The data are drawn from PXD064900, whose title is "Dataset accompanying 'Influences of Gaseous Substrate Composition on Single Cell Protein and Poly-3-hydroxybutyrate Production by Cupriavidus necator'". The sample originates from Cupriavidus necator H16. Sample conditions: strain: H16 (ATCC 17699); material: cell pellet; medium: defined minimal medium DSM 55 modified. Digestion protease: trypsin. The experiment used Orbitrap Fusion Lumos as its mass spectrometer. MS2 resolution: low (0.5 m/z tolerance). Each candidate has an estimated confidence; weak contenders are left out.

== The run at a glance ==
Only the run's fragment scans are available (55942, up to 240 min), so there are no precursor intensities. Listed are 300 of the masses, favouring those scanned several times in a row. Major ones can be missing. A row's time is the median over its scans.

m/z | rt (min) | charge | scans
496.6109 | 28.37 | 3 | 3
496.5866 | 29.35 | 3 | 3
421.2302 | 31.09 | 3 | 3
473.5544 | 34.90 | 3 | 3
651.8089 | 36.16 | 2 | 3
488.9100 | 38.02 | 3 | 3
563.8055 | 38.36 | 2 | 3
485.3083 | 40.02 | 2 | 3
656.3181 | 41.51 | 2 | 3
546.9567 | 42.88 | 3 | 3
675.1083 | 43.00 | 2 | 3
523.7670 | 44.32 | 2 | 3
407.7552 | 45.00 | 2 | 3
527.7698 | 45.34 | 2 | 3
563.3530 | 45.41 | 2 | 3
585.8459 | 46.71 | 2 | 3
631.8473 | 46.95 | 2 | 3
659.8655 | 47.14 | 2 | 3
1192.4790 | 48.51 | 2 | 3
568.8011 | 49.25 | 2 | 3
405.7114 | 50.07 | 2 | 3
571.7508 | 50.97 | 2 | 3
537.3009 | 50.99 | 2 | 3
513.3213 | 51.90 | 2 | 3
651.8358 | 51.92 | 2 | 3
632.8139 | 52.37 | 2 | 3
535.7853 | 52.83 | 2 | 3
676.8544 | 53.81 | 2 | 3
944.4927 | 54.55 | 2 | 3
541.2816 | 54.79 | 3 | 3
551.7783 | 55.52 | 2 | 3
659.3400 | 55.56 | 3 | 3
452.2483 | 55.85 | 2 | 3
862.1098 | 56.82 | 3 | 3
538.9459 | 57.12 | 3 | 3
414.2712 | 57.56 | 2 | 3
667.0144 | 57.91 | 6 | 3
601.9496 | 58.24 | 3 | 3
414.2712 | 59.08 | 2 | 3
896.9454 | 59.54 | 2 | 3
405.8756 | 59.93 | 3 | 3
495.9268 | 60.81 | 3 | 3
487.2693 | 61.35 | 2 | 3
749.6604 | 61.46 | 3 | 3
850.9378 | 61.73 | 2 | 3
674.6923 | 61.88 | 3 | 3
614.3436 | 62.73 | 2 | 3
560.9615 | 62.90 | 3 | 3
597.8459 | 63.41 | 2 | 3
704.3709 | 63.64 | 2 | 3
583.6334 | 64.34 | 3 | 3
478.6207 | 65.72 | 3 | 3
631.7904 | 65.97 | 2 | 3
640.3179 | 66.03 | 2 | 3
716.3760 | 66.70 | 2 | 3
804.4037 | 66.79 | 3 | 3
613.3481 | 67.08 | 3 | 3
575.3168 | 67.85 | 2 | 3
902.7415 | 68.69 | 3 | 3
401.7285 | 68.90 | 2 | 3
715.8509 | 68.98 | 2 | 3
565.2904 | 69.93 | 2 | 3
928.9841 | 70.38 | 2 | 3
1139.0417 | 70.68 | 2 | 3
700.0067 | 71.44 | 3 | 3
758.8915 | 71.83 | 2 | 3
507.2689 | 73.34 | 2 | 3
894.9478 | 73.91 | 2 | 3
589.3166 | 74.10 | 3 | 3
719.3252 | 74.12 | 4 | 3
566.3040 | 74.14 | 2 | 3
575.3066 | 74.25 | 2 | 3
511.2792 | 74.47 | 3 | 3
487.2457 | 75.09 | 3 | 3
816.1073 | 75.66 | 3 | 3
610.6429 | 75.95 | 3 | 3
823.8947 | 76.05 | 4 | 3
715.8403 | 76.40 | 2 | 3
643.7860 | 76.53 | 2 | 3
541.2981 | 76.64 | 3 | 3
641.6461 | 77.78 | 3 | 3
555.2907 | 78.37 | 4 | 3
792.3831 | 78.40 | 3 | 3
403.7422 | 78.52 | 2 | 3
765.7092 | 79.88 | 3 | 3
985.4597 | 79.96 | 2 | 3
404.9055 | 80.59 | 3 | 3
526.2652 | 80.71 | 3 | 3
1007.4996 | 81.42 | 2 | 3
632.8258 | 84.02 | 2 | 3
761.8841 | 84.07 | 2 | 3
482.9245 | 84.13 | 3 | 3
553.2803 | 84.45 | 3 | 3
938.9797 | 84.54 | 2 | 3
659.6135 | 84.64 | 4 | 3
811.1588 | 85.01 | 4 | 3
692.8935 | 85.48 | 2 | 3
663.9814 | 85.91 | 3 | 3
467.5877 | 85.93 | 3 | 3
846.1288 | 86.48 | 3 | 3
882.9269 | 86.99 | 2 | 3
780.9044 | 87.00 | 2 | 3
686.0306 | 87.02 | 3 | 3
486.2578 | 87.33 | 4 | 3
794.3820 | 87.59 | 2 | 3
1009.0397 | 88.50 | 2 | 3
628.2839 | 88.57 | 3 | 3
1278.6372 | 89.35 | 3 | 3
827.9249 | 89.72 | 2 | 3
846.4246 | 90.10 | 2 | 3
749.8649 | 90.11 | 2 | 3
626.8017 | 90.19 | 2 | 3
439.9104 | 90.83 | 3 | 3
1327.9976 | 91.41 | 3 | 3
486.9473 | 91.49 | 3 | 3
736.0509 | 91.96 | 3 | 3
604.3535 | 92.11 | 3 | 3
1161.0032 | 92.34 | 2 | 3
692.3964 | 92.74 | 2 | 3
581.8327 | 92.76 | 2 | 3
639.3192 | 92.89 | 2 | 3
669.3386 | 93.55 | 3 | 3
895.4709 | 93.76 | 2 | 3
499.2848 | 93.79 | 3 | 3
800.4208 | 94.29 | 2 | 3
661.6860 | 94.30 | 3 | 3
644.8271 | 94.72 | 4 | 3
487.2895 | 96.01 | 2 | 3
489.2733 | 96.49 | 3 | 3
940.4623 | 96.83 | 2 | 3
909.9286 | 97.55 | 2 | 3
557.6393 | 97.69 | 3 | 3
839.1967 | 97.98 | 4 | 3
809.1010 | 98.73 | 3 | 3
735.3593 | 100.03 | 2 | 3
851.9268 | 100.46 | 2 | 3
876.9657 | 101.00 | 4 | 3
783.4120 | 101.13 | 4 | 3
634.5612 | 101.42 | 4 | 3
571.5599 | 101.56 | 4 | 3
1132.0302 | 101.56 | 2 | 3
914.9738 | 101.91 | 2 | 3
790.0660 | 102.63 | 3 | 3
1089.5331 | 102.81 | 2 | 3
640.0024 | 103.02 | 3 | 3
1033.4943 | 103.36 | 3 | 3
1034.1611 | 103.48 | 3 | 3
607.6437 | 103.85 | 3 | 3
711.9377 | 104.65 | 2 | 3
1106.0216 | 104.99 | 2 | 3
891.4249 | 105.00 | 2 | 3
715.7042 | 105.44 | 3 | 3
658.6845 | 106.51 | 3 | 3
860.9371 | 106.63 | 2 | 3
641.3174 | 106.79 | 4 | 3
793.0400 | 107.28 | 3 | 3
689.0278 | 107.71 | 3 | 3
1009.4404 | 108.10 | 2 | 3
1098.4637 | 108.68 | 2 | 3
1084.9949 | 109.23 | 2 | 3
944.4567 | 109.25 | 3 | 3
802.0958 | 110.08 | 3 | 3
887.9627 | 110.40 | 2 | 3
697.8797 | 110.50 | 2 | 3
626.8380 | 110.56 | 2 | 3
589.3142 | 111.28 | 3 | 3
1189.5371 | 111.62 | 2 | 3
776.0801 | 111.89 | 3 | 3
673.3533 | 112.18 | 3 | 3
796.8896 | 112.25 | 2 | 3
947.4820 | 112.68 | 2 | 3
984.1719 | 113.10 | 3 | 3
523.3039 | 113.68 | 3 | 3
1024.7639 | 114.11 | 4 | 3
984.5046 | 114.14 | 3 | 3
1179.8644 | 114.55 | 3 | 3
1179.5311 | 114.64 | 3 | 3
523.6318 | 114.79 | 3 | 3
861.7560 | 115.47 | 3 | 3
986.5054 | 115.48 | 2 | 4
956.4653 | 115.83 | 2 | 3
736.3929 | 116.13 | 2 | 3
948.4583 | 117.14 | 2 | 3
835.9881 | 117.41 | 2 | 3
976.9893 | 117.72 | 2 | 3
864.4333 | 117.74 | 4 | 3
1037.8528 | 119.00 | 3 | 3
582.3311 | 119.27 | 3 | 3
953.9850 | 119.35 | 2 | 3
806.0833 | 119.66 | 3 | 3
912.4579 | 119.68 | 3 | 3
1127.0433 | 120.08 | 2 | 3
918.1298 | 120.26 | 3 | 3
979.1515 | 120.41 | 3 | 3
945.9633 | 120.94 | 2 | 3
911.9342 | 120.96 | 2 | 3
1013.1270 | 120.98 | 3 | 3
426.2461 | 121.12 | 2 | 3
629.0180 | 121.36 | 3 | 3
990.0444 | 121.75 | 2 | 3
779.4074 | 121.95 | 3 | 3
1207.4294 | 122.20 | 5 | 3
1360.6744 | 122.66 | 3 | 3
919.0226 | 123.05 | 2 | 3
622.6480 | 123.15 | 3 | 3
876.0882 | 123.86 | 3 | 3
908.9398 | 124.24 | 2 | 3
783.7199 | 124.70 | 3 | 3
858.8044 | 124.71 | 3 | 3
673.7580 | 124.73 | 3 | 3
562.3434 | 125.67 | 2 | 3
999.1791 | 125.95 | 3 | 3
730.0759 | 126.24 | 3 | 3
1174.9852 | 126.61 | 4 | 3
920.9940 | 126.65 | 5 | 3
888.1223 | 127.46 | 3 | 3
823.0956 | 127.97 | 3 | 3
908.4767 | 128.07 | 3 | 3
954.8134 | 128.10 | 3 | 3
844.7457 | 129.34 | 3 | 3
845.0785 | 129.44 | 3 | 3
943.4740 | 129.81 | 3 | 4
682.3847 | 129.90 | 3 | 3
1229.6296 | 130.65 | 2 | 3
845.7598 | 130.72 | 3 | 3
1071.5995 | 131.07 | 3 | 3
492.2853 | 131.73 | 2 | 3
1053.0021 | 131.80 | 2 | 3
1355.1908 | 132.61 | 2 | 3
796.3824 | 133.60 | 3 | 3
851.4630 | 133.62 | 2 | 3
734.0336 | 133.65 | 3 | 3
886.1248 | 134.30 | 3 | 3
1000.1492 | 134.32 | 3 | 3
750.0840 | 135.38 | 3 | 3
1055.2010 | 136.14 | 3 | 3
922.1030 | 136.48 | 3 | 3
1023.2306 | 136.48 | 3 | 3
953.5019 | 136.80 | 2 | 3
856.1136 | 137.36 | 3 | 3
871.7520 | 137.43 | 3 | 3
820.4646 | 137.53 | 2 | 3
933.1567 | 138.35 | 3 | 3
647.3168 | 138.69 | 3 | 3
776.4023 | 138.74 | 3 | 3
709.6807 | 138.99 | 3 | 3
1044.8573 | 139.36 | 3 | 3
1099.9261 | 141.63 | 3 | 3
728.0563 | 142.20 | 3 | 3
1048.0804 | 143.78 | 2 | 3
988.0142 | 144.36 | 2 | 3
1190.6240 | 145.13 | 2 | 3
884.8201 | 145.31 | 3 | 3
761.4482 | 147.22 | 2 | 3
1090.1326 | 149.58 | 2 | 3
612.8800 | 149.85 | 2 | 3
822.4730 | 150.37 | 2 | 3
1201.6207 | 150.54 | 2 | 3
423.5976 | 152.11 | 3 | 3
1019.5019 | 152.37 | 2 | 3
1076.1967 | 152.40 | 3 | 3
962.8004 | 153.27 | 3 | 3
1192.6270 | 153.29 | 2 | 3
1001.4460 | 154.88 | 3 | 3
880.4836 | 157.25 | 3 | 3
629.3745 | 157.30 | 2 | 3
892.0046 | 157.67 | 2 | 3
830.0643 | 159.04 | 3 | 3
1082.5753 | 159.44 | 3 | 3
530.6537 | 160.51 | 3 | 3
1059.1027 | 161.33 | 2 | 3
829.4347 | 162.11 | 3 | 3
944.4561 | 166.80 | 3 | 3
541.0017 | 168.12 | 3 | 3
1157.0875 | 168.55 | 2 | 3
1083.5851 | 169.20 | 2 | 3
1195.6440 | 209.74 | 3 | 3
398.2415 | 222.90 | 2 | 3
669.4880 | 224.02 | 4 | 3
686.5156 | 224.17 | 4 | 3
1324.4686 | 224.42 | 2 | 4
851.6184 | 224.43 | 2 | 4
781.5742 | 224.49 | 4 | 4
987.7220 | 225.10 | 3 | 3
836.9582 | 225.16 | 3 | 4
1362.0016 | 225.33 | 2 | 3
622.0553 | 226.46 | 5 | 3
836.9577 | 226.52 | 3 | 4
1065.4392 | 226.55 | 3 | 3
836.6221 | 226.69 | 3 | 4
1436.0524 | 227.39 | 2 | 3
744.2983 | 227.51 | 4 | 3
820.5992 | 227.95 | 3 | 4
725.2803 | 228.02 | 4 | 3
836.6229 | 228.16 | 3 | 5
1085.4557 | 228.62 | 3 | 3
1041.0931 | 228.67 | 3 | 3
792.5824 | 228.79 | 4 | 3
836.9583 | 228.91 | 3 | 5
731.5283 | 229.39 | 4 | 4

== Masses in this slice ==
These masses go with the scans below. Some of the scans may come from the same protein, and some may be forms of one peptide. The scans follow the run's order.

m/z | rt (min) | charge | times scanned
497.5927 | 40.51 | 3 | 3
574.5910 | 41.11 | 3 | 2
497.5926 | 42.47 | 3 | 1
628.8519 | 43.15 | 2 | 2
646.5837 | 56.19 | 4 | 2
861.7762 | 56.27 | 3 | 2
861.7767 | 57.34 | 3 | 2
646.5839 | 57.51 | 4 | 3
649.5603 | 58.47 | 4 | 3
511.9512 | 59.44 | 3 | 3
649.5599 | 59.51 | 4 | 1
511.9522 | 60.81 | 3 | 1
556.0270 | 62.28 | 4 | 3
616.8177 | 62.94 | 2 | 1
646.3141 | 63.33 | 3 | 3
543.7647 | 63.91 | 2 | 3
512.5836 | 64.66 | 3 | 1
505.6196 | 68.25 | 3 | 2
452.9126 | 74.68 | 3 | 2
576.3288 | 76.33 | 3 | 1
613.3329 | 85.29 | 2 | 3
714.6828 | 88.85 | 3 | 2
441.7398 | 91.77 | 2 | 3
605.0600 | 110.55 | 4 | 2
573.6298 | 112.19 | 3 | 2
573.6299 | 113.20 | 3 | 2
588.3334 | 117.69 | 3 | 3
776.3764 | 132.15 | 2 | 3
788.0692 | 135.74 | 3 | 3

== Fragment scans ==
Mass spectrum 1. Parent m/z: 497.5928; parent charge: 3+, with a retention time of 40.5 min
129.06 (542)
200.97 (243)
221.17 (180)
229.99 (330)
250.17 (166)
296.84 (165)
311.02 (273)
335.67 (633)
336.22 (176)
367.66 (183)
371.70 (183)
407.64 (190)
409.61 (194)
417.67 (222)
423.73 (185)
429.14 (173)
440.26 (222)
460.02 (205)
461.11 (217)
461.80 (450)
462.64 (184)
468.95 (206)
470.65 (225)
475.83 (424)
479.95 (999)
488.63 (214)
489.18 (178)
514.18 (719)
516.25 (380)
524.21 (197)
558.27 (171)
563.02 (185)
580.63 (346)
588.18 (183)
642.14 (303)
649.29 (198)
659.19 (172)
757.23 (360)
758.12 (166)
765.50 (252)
Candidate sequences: {"DRELQDM[Oxidation]AQKIK": 0.90}
Labelled peaks: b4 (514.18); y1-H2O (129.06); y4 (516.25); b6 (757.23); b5 (642.14); b3(2+) (200.97); y6(2+) (367.66); y8(2+) (489.18); b6+i (758.12)

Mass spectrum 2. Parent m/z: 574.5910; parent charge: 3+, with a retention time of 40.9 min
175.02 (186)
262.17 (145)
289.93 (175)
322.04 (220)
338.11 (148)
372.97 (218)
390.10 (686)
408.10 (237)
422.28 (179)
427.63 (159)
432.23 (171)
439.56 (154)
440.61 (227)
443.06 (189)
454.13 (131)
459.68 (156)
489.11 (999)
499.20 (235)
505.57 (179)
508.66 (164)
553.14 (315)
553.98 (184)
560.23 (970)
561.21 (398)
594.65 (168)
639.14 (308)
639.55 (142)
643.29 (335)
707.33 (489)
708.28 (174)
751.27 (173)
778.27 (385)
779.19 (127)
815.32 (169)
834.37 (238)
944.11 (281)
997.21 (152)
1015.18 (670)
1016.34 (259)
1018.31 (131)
Candidate sequences: {"SGIAHSM[Oxidation]DEAM[Oxidation]AVQSR": 0.99}
Labelled peaks: y4 (489.11); y5 (560.23); y3 (390.10); b10 (1015.18); y6 (707.33); y5+i (561.21); y7 (778.27); b6 (553.14); b10+i (1016.34); b8(2+) (408.10); b10-H2O(2+) (499.20); y1 (175.02); y6+i (708.28); b8 (815.32); b10(2+) (508.66); y2 (262.17); y8(2+) (454.13); y7+i (779.19)

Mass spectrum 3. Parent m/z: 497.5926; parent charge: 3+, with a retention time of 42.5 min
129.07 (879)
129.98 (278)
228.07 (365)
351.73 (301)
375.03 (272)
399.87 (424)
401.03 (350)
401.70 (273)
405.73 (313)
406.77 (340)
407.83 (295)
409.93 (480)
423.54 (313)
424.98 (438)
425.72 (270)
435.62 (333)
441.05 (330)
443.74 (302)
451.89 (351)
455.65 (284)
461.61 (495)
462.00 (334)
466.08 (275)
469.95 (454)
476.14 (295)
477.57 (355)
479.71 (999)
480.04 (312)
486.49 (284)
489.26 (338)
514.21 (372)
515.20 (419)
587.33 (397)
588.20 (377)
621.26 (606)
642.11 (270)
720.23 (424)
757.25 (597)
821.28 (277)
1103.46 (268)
The same precursor as scan 1, but 2 min later. Shared peaks include that scan's b4, b5, b6 and y8(2+).
Candidate sequences: {"DRELQDM[Oxidation]AQKIK": 0.99}
Labelled peaks: y1-H2O (129.07); b6 (757.25); y7(2+) (424.98); y5 (587.33); b4 (514.21); y8(2+) (489.26); b5 (642.11); b9 (1103.46)

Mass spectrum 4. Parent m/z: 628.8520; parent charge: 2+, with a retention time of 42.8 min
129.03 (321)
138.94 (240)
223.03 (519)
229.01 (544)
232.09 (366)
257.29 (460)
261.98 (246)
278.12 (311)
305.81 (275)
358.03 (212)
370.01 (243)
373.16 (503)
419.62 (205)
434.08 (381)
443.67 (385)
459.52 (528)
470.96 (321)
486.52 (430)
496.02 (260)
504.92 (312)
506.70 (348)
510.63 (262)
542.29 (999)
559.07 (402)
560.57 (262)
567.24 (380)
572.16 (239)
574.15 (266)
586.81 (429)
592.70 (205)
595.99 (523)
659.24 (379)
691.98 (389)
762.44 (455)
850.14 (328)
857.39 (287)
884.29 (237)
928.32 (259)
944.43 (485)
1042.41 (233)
Candidate sequences: {"SQLAAGSRLPEK": 0.90}
Labelled peaks: y3 (373.16); y1-H2O (129.03); b5 (470.96); y8 (857.39); y9 (928.32); b9 (884.29)

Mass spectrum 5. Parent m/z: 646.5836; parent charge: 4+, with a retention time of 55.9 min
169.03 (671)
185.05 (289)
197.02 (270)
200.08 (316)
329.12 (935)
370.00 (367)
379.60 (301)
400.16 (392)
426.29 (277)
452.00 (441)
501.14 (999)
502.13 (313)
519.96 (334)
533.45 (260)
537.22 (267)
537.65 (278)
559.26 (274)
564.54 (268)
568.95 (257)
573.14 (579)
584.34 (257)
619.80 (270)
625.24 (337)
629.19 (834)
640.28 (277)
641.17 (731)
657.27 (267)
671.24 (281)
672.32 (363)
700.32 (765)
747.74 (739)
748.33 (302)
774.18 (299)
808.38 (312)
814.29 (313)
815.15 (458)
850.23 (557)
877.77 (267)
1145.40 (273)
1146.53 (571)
Candidate sequences: {"SKKDTLTTAAGAPVADNQNAQTAGPR": 0.90}
Labelled peaks: y5 (501.14); y3 (329.12); y6 (629.19); y7 (700.32); b12(2+) (573.14); y4 (400.16); y8 (814.29); y5+i (502.13); b7 (774.18); y13(2+) or b14(2+) (671.24); b11(2+) (537.65); b12 (1145.40)

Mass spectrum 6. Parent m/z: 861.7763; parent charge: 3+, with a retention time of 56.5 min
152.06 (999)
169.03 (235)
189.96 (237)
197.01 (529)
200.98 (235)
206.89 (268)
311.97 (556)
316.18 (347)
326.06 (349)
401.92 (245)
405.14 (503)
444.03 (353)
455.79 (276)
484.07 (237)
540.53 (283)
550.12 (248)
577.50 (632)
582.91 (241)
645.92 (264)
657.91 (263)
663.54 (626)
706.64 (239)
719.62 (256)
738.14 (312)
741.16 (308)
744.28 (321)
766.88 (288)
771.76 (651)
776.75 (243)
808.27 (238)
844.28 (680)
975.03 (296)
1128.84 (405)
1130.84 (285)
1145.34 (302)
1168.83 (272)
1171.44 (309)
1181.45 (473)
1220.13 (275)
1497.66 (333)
Candidate sequences: {"SKKDTLTTAAGAPVADNQNAQTAGPR": 0.60}
Labelled peaks: b24(3+) (771.76); a3 (316.18); y11 (1171.44); y14(2+) (719.62); b15(2+) (706.64); y4(2+) (200.98)

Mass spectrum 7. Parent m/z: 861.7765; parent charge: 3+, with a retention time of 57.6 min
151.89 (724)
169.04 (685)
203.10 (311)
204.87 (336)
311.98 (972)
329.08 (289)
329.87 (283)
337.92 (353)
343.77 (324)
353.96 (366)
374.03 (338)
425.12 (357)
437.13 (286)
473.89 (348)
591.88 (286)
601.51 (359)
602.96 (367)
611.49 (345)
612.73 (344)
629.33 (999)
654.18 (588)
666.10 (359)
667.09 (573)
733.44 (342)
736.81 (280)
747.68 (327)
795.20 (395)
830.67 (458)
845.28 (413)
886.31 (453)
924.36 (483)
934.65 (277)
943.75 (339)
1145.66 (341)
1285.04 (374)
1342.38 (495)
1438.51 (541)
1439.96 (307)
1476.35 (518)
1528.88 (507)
The same neutral mass as scan 5, in a different charge state, but 2 min later. Recurring here: scan 5's b12, y3 and y6.
Candidate sequences: {"SKKDTLTTAAGAPVADNQNAQTAGPR": 0.60}
Labelled peaks: y6 (629.33); y14 (1438.51); b9(2+) (473.89); b12 (1145.66); y3 (329.08)

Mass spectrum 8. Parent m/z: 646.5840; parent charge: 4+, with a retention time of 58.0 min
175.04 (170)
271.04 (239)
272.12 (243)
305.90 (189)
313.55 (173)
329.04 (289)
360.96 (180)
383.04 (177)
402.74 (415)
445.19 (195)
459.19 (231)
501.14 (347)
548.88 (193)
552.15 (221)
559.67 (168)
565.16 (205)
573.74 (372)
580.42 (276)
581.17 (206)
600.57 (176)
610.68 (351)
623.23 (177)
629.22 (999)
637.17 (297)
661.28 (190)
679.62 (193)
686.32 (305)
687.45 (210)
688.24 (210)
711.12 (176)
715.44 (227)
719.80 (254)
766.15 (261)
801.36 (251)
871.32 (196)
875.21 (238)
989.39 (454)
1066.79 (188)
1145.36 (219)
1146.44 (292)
The same precursor as scan 5, but 2 min later. Shared peaks include that scan's b12, y3, y5 and y6.
Candidate sequences: {"SKKDTLTTAAGAPVADNQNAQTAGPR": 0.90}
Labelled peaks: y6 (629.22); a10 (989.39); b12(2+) (573.74); y5 (501.14); y3 (329.04); y14(2+) (719.80); y2 (272.12); b8 (875.21); b4 (459.19); b12 (1145.36); y4-NH3 (383.04); y1 (175.04)

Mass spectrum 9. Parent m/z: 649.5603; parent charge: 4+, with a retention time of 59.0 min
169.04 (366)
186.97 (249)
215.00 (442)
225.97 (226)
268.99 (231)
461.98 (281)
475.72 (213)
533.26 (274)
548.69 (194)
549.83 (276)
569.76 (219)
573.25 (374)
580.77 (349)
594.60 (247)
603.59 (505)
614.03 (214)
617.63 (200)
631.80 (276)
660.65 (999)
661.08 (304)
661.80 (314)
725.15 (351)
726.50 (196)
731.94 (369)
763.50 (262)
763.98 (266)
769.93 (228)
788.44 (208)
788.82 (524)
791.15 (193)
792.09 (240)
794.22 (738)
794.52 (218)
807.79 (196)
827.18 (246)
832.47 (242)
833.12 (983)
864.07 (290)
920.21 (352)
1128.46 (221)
Candidate sequences: {"VDGNQGGKLNYEPNREGAYAASER": 0.90}
Labelled peaks: y12(2+) (660.65); y23(3+) (833.12); b2 (215.00); y16(2+) (920.21); y13(2+) (725.15); y15(2+) (864.07); y4 (461.98); y5 (533.26); a2 (186.97); b11-H2O (1128.46); y22(3+) (794.52); y16(3+) (614.03); b23(3+) (807.79)

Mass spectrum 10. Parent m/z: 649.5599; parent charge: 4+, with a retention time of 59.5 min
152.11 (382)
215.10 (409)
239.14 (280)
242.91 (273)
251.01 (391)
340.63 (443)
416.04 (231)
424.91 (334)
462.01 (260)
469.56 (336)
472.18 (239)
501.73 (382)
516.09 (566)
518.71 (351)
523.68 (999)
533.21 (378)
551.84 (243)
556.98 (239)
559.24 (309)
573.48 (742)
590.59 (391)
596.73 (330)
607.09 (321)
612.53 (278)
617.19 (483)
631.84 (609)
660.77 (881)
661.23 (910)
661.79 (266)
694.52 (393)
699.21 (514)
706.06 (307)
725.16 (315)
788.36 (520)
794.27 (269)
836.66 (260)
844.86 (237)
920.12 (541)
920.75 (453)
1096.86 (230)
Same precursor as scan 9. The peaks in common include that scan's b2, y4, y5 and y13(2+).
Candidate sequences: {"VDGNQGGKLNYEPNREGAYAASER": 0.90}
Labelled peaks: y12(2+) (661.23); y16(2+) (920.75); b2 (215.10); y5 (533.21); y13(2+) (725.16); y11(2+) (612.53); y4 (462.01); y20-H2O(2+) or y20-NH3(2+) (1096.86)

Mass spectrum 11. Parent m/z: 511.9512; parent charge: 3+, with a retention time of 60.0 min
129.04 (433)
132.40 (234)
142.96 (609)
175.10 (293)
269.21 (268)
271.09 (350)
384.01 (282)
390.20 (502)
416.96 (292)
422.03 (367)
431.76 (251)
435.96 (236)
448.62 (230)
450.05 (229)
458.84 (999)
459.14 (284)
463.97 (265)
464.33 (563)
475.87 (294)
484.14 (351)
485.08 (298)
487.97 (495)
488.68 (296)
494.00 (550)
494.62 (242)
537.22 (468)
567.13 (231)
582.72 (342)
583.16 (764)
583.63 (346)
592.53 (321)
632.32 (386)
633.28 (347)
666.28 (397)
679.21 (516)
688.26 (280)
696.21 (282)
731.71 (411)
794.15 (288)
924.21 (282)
Candidate sequences: {"AAQVKLEQEFSKR": 0.99}
Labelled peaks: y9(2+) (583.16); b2 (142.96); y3 (390.20); y4 (537.22); y12(2+) (731.71); y5 (666.28); y10(2+) (632.32); y10(3+) (422.03); b3 (271.09); y1 (175.10); y11(2+) (696.21); y4(2+) (269.21)

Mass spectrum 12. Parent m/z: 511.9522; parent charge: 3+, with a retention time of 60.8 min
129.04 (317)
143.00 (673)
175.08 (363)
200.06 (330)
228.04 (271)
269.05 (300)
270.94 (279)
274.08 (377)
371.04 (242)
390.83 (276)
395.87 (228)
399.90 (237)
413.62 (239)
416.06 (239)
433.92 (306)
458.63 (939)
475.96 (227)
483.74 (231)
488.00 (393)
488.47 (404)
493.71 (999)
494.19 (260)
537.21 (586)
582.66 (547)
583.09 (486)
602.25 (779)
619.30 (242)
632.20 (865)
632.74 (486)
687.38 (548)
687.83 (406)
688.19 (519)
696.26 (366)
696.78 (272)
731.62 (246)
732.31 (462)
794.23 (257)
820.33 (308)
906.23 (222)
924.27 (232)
Same precursor as scan 11. Recurring here: that scan's b2, b3, y1, y4, y4(2+), y10(2+) and y11(2+).
Candidate sequences: {"AAQVKLEQEFSKR": 0.99}
Labelled peaks: y10(2+) (632.20); b2 (143.00); y4 (537.21); y9(2+) (582.66); y12(2+) (732.31); y12(3+) (488.47); y11(2+) (696.26); y1 (175.08); y4(2+) (269.05); b3 (270.94); y6 (794.23); b7(2+) (371.04)

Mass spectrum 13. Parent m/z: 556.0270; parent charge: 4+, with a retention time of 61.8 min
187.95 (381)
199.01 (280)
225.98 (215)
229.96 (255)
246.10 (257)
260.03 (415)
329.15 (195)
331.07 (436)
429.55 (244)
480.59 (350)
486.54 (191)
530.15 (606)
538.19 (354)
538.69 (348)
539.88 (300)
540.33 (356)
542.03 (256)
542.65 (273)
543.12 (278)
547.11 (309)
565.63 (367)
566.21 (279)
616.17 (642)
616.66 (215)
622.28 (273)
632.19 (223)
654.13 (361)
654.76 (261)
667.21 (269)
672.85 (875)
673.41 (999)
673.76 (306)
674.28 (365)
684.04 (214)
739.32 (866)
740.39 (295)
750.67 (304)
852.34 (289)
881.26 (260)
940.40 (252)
Candidate sequences: {"GM[Oxidation]ADKLDKDTAVLADSDRQR": 0.99}
Labelled peaks: y11(2+) (616.17); b5(2+) (260.03); y10(2+) (565.63); y15(2+) (852.34); b12-H2O(2+) (622.28); b6 (632.19)

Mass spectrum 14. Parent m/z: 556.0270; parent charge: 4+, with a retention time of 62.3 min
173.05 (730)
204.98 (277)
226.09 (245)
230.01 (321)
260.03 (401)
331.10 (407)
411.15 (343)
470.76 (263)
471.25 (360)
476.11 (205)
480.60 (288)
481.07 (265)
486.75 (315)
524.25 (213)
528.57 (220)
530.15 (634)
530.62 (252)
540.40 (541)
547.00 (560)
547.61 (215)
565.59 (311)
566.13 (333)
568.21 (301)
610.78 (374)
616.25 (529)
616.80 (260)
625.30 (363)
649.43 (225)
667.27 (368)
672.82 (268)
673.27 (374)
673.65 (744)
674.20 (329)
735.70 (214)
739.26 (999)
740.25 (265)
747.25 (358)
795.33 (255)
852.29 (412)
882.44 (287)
Same precursor as scan 13. Shared peaks include that scan's b5(2+), y11(2+) and y15(2+).
Candidate sequences: {"GM[Oxidation]ADKLDKDTAVLADSDRQR": 0.99}
Labelled peaks: y11(2+) (616.25); y15(2+) (852.29); b5(2+) (260.03); y18(3+) (673.27); b7 (747.25); y10(2+) (566.13); y8(2+) (480.60); b2 (204.98); y14(2+) (795.33); y9(2+) or y14(3+) (530.62); y17(3+) (649.43)

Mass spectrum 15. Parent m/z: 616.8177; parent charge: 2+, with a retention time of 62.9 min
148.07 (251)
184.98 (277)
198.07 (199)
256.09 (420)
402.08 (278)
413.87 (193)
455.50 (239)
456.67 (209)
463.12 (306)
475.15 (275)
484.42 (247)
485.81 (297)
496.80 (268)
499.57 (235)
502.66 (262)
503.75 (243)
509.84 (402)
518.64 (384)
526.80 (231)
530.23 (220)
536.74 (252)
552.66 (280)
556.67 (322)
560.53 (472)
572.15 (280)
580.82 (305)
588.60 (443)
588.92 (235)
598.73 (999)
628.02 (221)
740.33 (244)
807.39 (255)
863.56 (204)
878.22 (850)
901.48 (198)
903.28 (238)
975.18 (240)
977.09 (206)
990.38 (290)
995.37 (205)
Candidate sequences: {"LAAVAGDYPEAR": 0.99}
Labelled peaks: y8 (878.22); y11(2+) (560.53); b3 (256.09); b2 (184.98); y7 (807.39)

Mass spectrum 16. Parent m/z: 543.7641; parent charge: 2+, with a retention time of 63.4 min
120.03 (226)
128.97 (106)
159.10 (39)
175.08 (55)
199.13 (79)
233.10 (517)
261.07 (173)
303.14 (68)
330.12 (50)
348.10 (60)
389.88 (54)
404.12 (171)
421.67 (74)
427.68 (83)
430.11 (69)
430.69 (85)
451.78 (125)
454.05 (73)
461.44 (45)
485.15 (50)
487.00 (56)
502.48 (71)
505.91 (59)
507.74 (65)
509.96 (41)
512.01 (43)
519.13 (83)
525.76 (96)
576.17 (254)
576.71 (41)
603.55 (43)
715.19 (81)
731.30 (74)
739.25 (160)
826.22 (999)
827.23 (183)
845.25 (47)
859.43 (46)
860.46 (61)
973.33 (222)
Candidate sequences: {"LFSYGDTQR": 0.99}
Labelled peaks: y7 (826.22); a2 (233.10); y5 (576.17); imm. F (120.03); y8 (973.33); y7+i (827.23); b2 (261.07); y3 (404.12); y6 (739.25); y4 (519.13); y2 (303.14); b3 (348.10); y1 (175.08); b3-H2O (330.12)

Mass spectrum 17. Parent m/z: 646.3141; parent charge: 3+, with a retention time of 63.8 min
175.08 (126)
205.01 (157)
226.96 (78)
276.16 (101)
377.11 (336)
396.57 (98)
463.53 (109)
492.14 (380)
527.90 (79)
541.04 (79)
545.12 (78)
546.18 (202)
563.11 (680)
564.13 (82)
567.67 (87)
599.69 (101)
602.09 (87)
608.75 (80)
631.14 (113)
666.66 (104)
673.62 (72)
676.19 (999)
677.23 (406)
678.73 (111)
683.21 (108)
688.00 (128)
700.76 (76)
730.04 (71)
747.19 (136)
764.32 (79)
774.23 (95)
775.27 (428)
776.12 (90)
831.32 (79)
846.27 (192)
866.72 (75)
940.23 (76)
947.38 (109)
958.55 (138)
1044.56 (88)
Candidate sequences: {"GM[Oxidation]ADKLDKDTAVLADSDR": 0.99}
Labelled peaks: y6 (676.19); y5 (563.11); y7 (775.27); y6+i (677.23); y4 (492.14); y3 (377.11); b10(2+) (546.18); y8 (846.27); b2 (205.01); b7 (747.19); b13(2+) (688.00); y1 (175.08); b12(2+) (631.14); b13-H2O(2+) (678.73); y9 (947.38); b3 (276.16); y14(2+) (774.23); y7+i (776.12); y5+i (564.13); y15(2+) (831.32); y5-H2O (545.12); y17(2+) (940.23); y13-H2O(2+) (700.76); y16(2+) (866.72)

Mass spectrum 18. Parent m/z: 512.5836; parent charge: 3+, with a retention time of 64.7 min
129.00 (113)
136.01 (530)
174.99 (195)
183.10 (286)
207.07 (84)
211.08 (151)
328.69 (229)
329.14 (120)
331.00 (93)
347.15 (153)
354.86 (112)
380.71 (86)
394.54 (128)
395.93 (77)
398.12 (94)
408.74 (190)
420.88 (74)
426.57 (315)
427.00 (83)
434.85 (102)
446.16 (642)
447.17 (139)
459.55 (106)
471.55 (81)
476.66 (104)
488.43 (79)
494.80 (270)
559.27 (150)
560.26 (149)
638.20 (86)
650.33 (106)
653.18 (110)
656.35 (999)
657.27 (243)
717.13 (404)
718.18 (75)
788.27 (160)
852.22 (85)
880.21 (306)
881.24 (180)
Candidate sequences: {"M[Oxidation]LHDM[Oxidation]GYPIVATR": 0.99}
Labelled peaks: y6 (656.35); y4 (446.16); imm. Y (136.01); b6 (717.13); b7 (880.21); y6+i (657.27); y6(2+) (328.69); y1 (174.99); b7+i (881.24); y3 (347.15); y5 (559.27); y4+i (447.17); b3 (398.12); b5(2+) (331.00); y11(2+) (638.20); b6+i (718.18)

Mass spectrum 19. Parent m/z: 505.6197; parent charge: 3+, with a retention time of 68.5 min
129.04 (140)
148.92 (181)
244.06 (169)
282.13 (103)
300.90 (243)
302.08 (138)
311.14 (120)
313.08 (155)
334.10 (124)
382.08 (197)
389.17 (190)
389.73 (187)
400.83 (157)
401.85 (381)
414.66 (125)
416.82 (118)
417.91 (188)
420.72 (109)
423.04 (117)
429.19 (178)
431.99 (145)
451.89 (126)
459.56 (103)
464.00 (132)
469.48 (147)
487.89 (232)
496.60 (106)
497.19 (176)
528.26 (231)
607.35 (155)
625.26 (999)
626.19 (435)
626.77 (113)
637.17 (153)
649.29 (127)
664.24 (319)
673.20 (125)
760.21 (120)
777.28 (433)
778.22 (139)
Candidate sequences: {"LGINHNQIPVNAPK": 0.99}
Labelled peaks: y6 (625.26); y6+i (626.19); b7 (777.28); y5 (528.26); b7(2+) (389.17); y4 (429.19); y2 (244.06); y6(2+) (313.08); y1-H2O (129.04); b7+i (778.22); b6 (649.29)

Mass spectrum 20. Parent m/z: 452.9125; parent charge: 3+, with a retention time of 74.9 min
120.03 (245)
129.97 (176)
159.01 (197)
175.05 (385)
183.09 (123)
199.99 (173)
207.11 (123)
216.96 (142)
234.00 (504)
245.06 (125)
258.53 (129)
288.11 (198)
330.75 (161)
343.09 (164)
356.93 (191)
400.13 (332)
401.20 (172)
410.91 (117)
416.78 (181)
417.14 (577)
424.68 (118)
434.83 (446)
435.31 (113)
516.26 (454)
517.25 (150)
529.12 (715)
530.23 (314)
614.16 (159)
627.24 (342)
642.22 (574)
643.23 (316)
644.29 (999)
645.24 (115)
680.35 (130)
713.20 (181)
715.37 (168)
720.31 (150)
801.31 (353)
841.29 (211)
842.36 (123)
Candidate sequences: {"RNEELAQVLER": 0.99}
Labelled peaks: y5 (644.29); b4 (529.12); y3 (417.14); b5 (642.22); y4 (516.26); y1 (175.05); b3 (400.13); b5+i (643.23); b4+i (530.23); b7 (841.29); b6 (713.20); y6 (715.37); y4+i (517.25); y4(2+) (258.53); b7+i (842.36); y5+i (645.24)

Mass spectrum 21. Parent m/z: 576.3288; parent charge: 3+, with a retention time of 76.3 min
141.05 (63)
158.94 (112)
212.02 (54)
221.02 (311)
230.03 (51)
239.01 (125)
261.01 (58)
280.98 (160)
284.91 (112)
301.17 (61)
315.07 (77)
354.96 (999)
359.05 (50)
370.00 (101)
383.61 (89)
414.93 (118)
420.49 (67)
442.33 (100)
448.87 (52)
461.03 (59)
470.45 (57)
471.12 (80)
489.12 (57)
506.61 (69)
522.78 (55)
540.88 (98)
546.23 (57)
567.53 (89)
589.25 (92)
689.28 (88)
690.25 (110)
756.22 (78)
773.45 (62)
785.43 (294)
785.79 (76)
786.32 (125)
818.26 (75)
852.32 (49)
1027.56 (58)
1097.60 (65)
Candidate sequences: {"GTASAIEAAGIPVKTVNK": 0.90}
Labelled peaks: y7 (785.43); b10(2+) (414.93); b2 (158.94); b5-H2O (370.00); y5 (589.25); y14(3+) (471.12); y11 (1097.60); b2-H2O (141.05); y4 (461.03); y2 (261.01); b3-H2O (212.02); b3 (230.03)

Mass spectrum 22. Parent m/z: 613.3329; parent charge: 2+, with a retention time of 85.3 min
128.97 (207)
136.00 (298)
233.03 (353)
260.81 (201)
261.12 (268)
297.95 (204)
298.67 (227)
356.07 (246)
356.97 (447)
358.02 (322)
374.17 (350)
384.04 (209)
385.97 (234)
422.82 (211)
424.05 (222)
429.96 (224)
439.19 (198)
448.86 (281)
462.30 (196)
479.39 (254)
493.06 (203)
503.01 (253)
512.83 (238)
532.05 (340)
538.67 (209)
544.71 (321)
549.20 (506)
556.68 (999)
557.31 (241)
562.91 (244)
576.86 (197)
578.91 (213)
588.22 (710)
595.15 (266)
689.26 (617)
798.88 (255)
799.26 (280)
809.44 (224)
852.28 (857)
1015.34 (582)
Candidate sequences: {"IPYYTTIAGAR": 0.99}
Labelled peaks: y10(2+) (556.68); y8 or b7 (852.28); y6 (588.22); y7 (689.26); y9 (1015.34); y4 or b3 (374.17); imm. Y (136.00); b3-H2O or y4-H2O (356.07)

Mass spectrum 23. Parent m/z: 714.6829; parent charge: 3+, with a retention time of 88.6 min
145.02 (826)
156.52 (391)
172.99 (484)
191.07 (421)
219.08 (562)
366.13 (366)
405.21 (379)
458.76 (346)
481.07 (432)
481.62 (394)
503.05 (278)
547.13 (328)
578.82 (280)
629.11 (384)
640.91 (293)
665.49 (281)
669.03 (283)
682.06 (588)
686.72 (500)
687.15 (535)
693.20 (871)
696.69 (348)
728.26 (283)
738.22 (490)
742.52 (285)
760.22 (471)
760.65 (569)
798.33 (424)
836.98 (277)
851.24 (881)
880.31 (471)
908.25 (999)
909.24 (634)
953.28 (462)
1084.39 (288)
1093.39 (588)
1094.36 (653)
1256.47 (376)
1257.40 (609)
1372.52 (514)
Candidate sequences: {"FAFEKFPQADSHLTTQM[Oxidation]K": 0.90}
Labelled peaks: y13(2+) (760.65); b2 (219.08); y12(2+) (687.15); y12 (1372.52); a2 (191.07); b3 (366.13); a6 (742.52)

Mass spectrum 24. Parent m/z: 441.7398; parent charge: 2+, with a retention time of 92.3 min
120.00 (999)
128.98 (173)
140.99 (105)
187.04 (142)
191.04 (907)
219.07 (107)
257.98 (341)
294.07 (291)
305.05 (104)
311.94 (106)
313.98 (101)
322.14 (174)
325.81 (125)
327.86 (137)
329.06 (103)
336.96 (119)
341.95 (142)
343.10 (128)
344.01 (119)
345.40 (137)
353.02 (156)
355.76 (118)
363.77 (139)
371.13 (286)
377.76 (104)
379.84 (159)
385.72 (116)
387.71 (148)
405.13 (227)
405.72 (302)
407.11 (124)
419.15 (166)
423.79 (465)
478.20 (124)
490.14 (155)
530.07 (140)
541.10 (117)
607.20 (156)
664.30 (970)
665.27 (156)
Candidate sequences: {"AFGEALFK": 0.99}
Labelled peaks: imm. F (120.00); y6 (664.30); a2 (191.04); b3-H2O (257.98); y2 (294.07); b4 (405.13); y1-H2O (128.98); y6+i (665.27); y5 (607.20); y4 (478.20); y3 (407.11); b2 (219.07)

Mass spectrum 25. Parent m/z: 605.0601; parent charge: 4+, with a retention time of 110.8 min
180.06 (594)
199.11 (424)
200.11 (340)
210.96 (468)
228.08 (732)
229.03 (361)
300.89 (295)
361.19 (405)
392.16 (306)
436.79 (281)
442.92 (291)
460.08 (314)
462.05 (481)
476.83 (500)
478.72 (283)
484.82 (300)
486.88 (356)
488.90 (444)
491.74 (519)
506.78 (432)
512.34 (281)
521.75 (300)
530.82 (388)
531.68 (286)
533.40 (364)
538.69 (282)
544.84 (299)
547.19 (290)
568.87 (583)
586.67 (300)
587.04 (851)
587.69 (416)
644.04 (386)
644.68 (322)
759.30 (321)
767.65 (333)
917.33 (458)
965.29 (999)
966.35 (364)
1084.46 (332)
Candidate sequences: {"VQIM[Oxidation]PEADAAKYHINPFDLTK": 0.90}
Labelled peaks: y17(2+) (965.29); b2 (228.08); y15(3+) (568.87); y16(2+) (917.33); y13(3+) (506.78); y3 (361.19); y17(3+) (644.04); y9 (1084.46); y13(2+) (759.30); b10(2+) (521.75)

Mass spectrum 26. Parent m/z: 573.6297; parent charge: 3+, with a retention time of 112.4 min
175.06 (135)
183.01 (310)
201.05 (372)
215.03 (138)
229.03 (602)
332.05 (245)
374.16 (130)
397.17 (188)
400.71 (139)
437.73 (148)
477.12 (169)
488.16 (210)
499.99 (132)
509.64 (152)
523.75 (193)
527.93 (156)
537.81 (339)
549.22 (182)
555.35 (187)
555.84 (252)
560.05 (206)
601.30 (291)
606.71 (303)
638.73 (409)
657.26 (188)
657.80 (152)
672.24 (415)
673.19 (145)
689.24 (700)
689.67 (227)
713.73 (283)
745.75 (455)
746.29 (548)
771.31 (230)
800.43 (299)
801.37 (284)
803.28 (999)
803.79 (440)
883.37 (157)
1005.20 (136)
Candidate sequences: {"IDITDDVM[Oxidation]KALNAGAR": 0.99}
Labelled peaks: y15(2+) (803.28); y13(2+) (689.24); b2 (229.03); y14(2+) (746.29); y7 (672.24); y12(2+) (638.73); a2 (201.05); y8 (800.43); y6 (601.30); y5 (488.16); b10(2+) (560.05); y10(2+) (523.75); y8(2+) (400.71); y1 (175.06); y4 (374.16)

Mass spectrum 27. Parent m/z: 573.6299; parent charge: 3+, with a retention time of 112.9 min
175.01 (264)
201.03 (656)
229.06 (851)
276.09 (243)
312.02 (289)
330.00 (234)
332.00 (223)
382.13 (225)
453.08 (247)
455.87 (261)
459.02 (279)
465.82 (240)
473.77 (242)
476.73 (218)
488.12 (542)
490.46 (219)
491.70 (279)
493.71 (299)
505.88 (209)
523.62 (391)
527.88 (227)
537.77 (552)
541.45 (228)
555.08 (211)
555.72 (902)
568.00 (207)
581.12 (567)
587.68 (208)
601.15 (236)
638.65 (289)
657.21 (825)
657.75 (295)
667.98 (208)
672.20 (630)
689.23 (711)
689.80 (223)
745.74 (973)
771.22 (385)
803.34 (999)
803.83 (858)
Same precursor as scan 26. Recurring here: scan 26's y1, y5, y6, y7, y10(2+), y12(2+), y13(2+) and y15(2+).
Candidate sequences: {"IDITDDVM[Oxidation]KALNAGAR": 0.99}
Labelled peaks: y15(2+) (803.34); y14(2+) (745.74); b2 (229.06); y13(2+) (689.23); a2 (201.03); y7 (672.20); y11(2+) (581.12); y5 (488.12); y10(2+) (523.62); y12(2+) (638.65); y1 (175.01); y6 (601.15)

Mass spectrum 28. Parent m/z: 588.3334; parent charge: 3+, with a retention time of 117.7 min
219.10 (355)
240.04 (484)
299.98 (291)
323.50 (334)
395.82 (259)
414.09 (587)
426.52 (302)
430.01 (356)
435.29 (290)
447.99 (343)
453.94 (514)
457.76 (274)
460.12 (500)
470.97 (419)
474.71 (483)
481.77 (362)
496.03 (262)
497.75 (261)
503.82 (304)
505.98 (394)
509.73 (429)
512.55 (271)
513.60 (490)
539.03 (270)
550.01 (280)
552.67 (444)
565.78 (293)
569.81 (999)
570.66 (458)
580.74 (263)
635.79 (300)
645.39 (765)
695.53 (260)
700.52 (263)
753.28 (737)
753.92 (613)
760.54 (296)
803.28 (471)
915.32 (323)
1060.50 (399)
Candidate sequences: {"ASVFAQVGKETPLFIR": 0.99}
Labelled peaks: y5 (645.39); y13(2+) (753.28); y12(3+) (453.94); y14(2+) (803.28); b10(2+) (509.73); y9 (1060.50); y11(3+) (430.01); b8 (760.54); y3 (435.29); y10(2+) (580.74)

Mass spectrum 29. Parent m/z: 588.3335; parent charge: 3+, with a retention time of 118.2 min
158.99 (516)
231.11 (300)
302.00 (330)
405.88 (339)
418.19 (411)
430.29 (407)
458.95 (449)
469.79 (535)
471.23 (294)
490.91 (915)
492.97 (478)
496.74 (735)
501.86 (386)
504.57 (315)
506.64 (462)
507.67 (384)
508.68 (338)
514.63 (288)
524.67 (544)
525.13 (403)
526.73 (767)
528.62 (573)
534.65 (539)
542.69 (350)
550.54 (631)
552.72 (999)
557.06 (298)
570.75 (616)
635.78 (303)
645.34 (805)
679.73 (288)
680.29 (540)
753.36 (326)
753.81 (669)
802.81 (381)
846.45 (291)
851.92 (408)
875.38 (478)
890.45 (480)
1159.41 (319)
Candidate sequences: {"ASVFAQVGKETPLFIR": 0.99}
Labelled peaks: y5 (645.34); y13(2+) (753.81); y12(2+) (680.29); b2 (158.99); y7 (875.38); y14(2+) (802.81); y15(2+) (846.45)

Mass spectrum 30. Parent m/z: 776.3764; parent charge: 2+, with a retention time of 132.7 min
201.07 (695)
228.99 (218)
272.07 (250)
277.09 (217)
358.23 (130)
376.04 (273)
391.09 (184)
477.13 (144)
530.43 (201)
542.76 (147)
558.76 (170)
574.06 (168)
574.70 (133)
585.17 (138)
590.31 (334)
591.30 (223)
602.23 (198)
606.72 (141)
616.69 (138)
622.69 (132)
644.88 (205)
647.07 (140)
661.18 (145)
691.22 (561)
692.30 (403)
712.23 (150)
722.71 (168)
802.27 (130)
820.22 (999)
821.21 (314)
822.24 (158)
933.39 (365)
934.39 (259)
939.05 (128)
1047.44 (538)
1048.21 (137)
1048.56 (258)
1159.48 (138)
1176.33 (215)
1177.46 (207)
Candidate sequences: {"DLFENIETGNFPR": 0.99}
Labelled peaks: y7 (820.22); a2 (201.07); y6 (691.22); y9 (1047.44); y8 (933.39); y5 (590.31); y7+i (821.21); b3 (376.04); y8+i (934.39); y2 (272.07); b2 (228.99); y10 (1176.33); b5-NH3 (602.23); a4 (477.13); y10-NH3 (1159.48); y7-H2O (802.27)

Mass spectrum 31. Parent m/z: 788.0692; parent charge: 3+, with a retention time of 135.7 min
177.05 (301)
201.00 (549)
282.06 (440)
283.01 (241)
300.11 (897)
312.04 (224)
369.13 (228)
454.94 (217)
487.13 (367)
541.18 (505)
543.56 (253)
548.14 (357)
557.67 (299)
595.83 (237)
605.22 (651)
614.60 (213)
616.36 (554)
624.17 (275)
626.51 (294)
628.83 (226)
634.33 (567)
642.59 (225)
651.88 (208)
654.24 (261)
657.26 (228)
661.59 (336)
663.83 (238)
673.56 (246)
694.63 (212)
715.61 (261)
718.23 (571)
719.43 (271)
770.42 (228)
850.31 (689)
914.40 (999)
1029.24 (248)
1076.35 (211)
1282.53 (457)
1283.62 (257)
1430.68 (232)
Candidate sequences: {"EAVFPFNKFPGVDPVLGPEM[Oxidation]R": 0.90}
Labelled peaks: y8 (914.40); b3 (300.11); y5 (605.22); y6 (718.23); b2 (201.00); b9(2+) (541.18); y12 (1282.53); b3-H2O (282.06); y4 (548.14); y12+i (1283.62); b13-H2O (1430.68); y14-H2O(2+) (770.42)

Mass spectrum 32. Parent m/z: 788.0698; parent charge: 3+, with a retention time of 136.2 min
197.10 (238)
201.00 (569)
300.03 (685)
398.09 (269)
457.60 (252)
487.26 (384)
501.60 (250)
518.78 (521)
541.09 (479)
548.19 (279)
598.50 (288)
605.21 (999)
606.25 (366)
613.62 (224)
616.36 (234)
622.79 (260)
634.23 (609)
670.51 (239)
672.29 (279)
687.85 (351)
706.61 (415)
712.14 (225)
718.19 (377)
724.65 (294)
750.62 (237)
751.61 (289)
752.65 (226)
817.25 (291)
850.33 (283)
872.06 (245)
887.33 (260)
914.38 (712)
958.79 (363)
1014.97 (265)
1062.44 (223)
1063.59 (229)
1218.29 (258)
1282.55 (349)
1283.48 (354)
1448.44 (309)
Same precursor as scan 31. The peaks in common include scan 31's b2, b3, b9(2+), y4, y5, y6, y8 and y12.
Candidate sequences: {"EAVFPFNKFPGVDPVLGPEM[Oxidation]R": 0.90}
Labelled peaks: y5 (605.21); y8 (914.38); b3 (300.03); b2 (201.00); b9(2+) (541.09); y6 (718.19); y5+i (606.25); y17(2+) (958.79); y12+i (1283.48); y12 (1282.55); b13(2+) (724.65); y7 (817.25); y4 (548.19); y8(2+) (457.60); b9-H2O (1062.44)

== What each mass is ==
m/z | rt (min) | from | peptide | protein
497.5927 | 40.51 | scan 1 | DRELQDM[Oxidation]AQKIK | Hypothetical outer membrane protein (Q0KA25)
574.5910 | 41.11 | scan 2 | SGIAHSM[Oxidation]DEAM[Oxidation]AVQSR | carB2
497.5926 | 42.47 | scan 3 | DRELQDM[Oxidation]AQKIK | Hypothetical outer membrane protein (Q0KA25)
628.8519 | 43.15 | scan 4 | SQLAAGSRLPEK | carB2
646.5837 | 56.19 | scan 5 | SKKDTLTTAAGAPVADNQNAQTAGPR | katE1
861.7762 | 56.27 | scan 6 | SKKDTLTTAAGAPVADNQNAQTAGPR (uncertain) | katE1, if the peptide is right
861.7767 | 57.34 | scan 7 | SKKDTLTTAAGAPVADNQNAQTAGPR (uncertain) | katE1, if the peptide is right
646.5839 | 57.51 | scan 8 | SKKDTLTTAAGAPVADNQNAQTAGPR | katE1
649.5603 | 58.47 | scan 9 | VDGNQGGKLNYEPNREGAYAASER | katE1
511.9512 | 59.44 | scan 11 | AAQVKLEQEFSKR | Hypothetical outer membrane protein (Q0KA25)
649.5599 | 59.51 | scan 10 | VDGNQGGKLNYEPNREGAYAASER | katE1
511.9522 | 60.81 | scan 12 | AAQVKLEQEFSKR | Hypothetical outer membrane protein (Q0KA25)
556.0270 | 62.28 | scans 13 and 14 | GM[Oxidation]ADKLDKDTAVLADSDRQR | Hypothetical outer membrane protein (Q0KA25)
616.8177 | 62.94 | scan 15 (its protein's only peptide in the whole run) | LAAVAGDYPEAR | LuxR family transcriptional regulator (Q0K373) (rests on one peptide)
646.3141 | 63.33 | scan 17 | GM[Oxidation]ADKLDKDTAVLADSDR | Hypothetical outer membrane protein (Q0KA25)
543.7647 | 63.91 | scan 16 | LFSYGDTQR | katE1
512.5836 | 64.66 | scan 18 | M[Oxidation]LHDM[Oxidation]GYPIVATR | carB2
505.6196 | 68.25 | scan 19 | LGINHNQIPVNAPK | katE1
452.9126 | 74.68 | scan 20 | RNEELAQVLER | Hypothetical outer membrane protein (Q0KA25)
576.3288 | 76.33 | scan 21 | GTASAIEAAGIPVKTVNK | carB2
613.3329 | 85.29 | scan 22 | IPYYTTIAGAR | carB2
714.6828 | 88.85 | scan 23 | FAFEKFPQADSHLTTQM[Oxidation]K | carB2
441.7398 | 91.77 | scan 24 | AFGEALFK | carB2
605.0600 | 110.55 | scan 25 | VQIM[Oxidation]PEADAAKYHINPFDLTK | katE1
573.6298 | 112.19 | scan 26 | IDITDDVM[Oxidation]KALNAGAR | Hypothetical outer membrane protein (Q0KA25)
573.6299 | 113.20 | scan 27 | IDITDDVM[Oxidation]KALNAGAR | Hypothetical outer membrane protein (Q0KA25)
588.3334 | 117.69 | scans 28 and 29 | ASVFAQVGKETPLFIR | katE1
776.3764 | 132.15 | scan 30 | DLFENIETGNFPR | katE1
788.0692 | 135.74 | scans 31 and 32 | EAVFPFNKFPGVDPVLGPEM[Oxidation]R | carB2

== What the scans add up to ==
- Scans 1, 3, 11, 12, 13, 14, 17, 20, 26 and 27: 6 peptides of Hypothetical outer membrane protein (H16_A2046, Q0KA25). These scans cover residues 51-95, 122-132 and 160-175 of its 175 residues.
- Scans 2, 4, 18, 21, 22, 23, 24, 31 and 32: 8 peptides of Carbamoyl phosphate synthase large chain (carB2, Q0K8Y0). These scans cover residues 146-161, 369-386, 900-920, 931-950, 971-1001 and 1047-1057 of its 1082 residues.
- Scans 5, 8, 9, 10, 16, 19, 25, 28, 29 and 30: 7 peptides of Catalase (katE1, Q0K737). These scans cover residues 2-27, 77-92, 244-256, 261-281, 335-343, 346-359 and 374-397 of its 480 residues. Scans 6 and 7 may belong here too.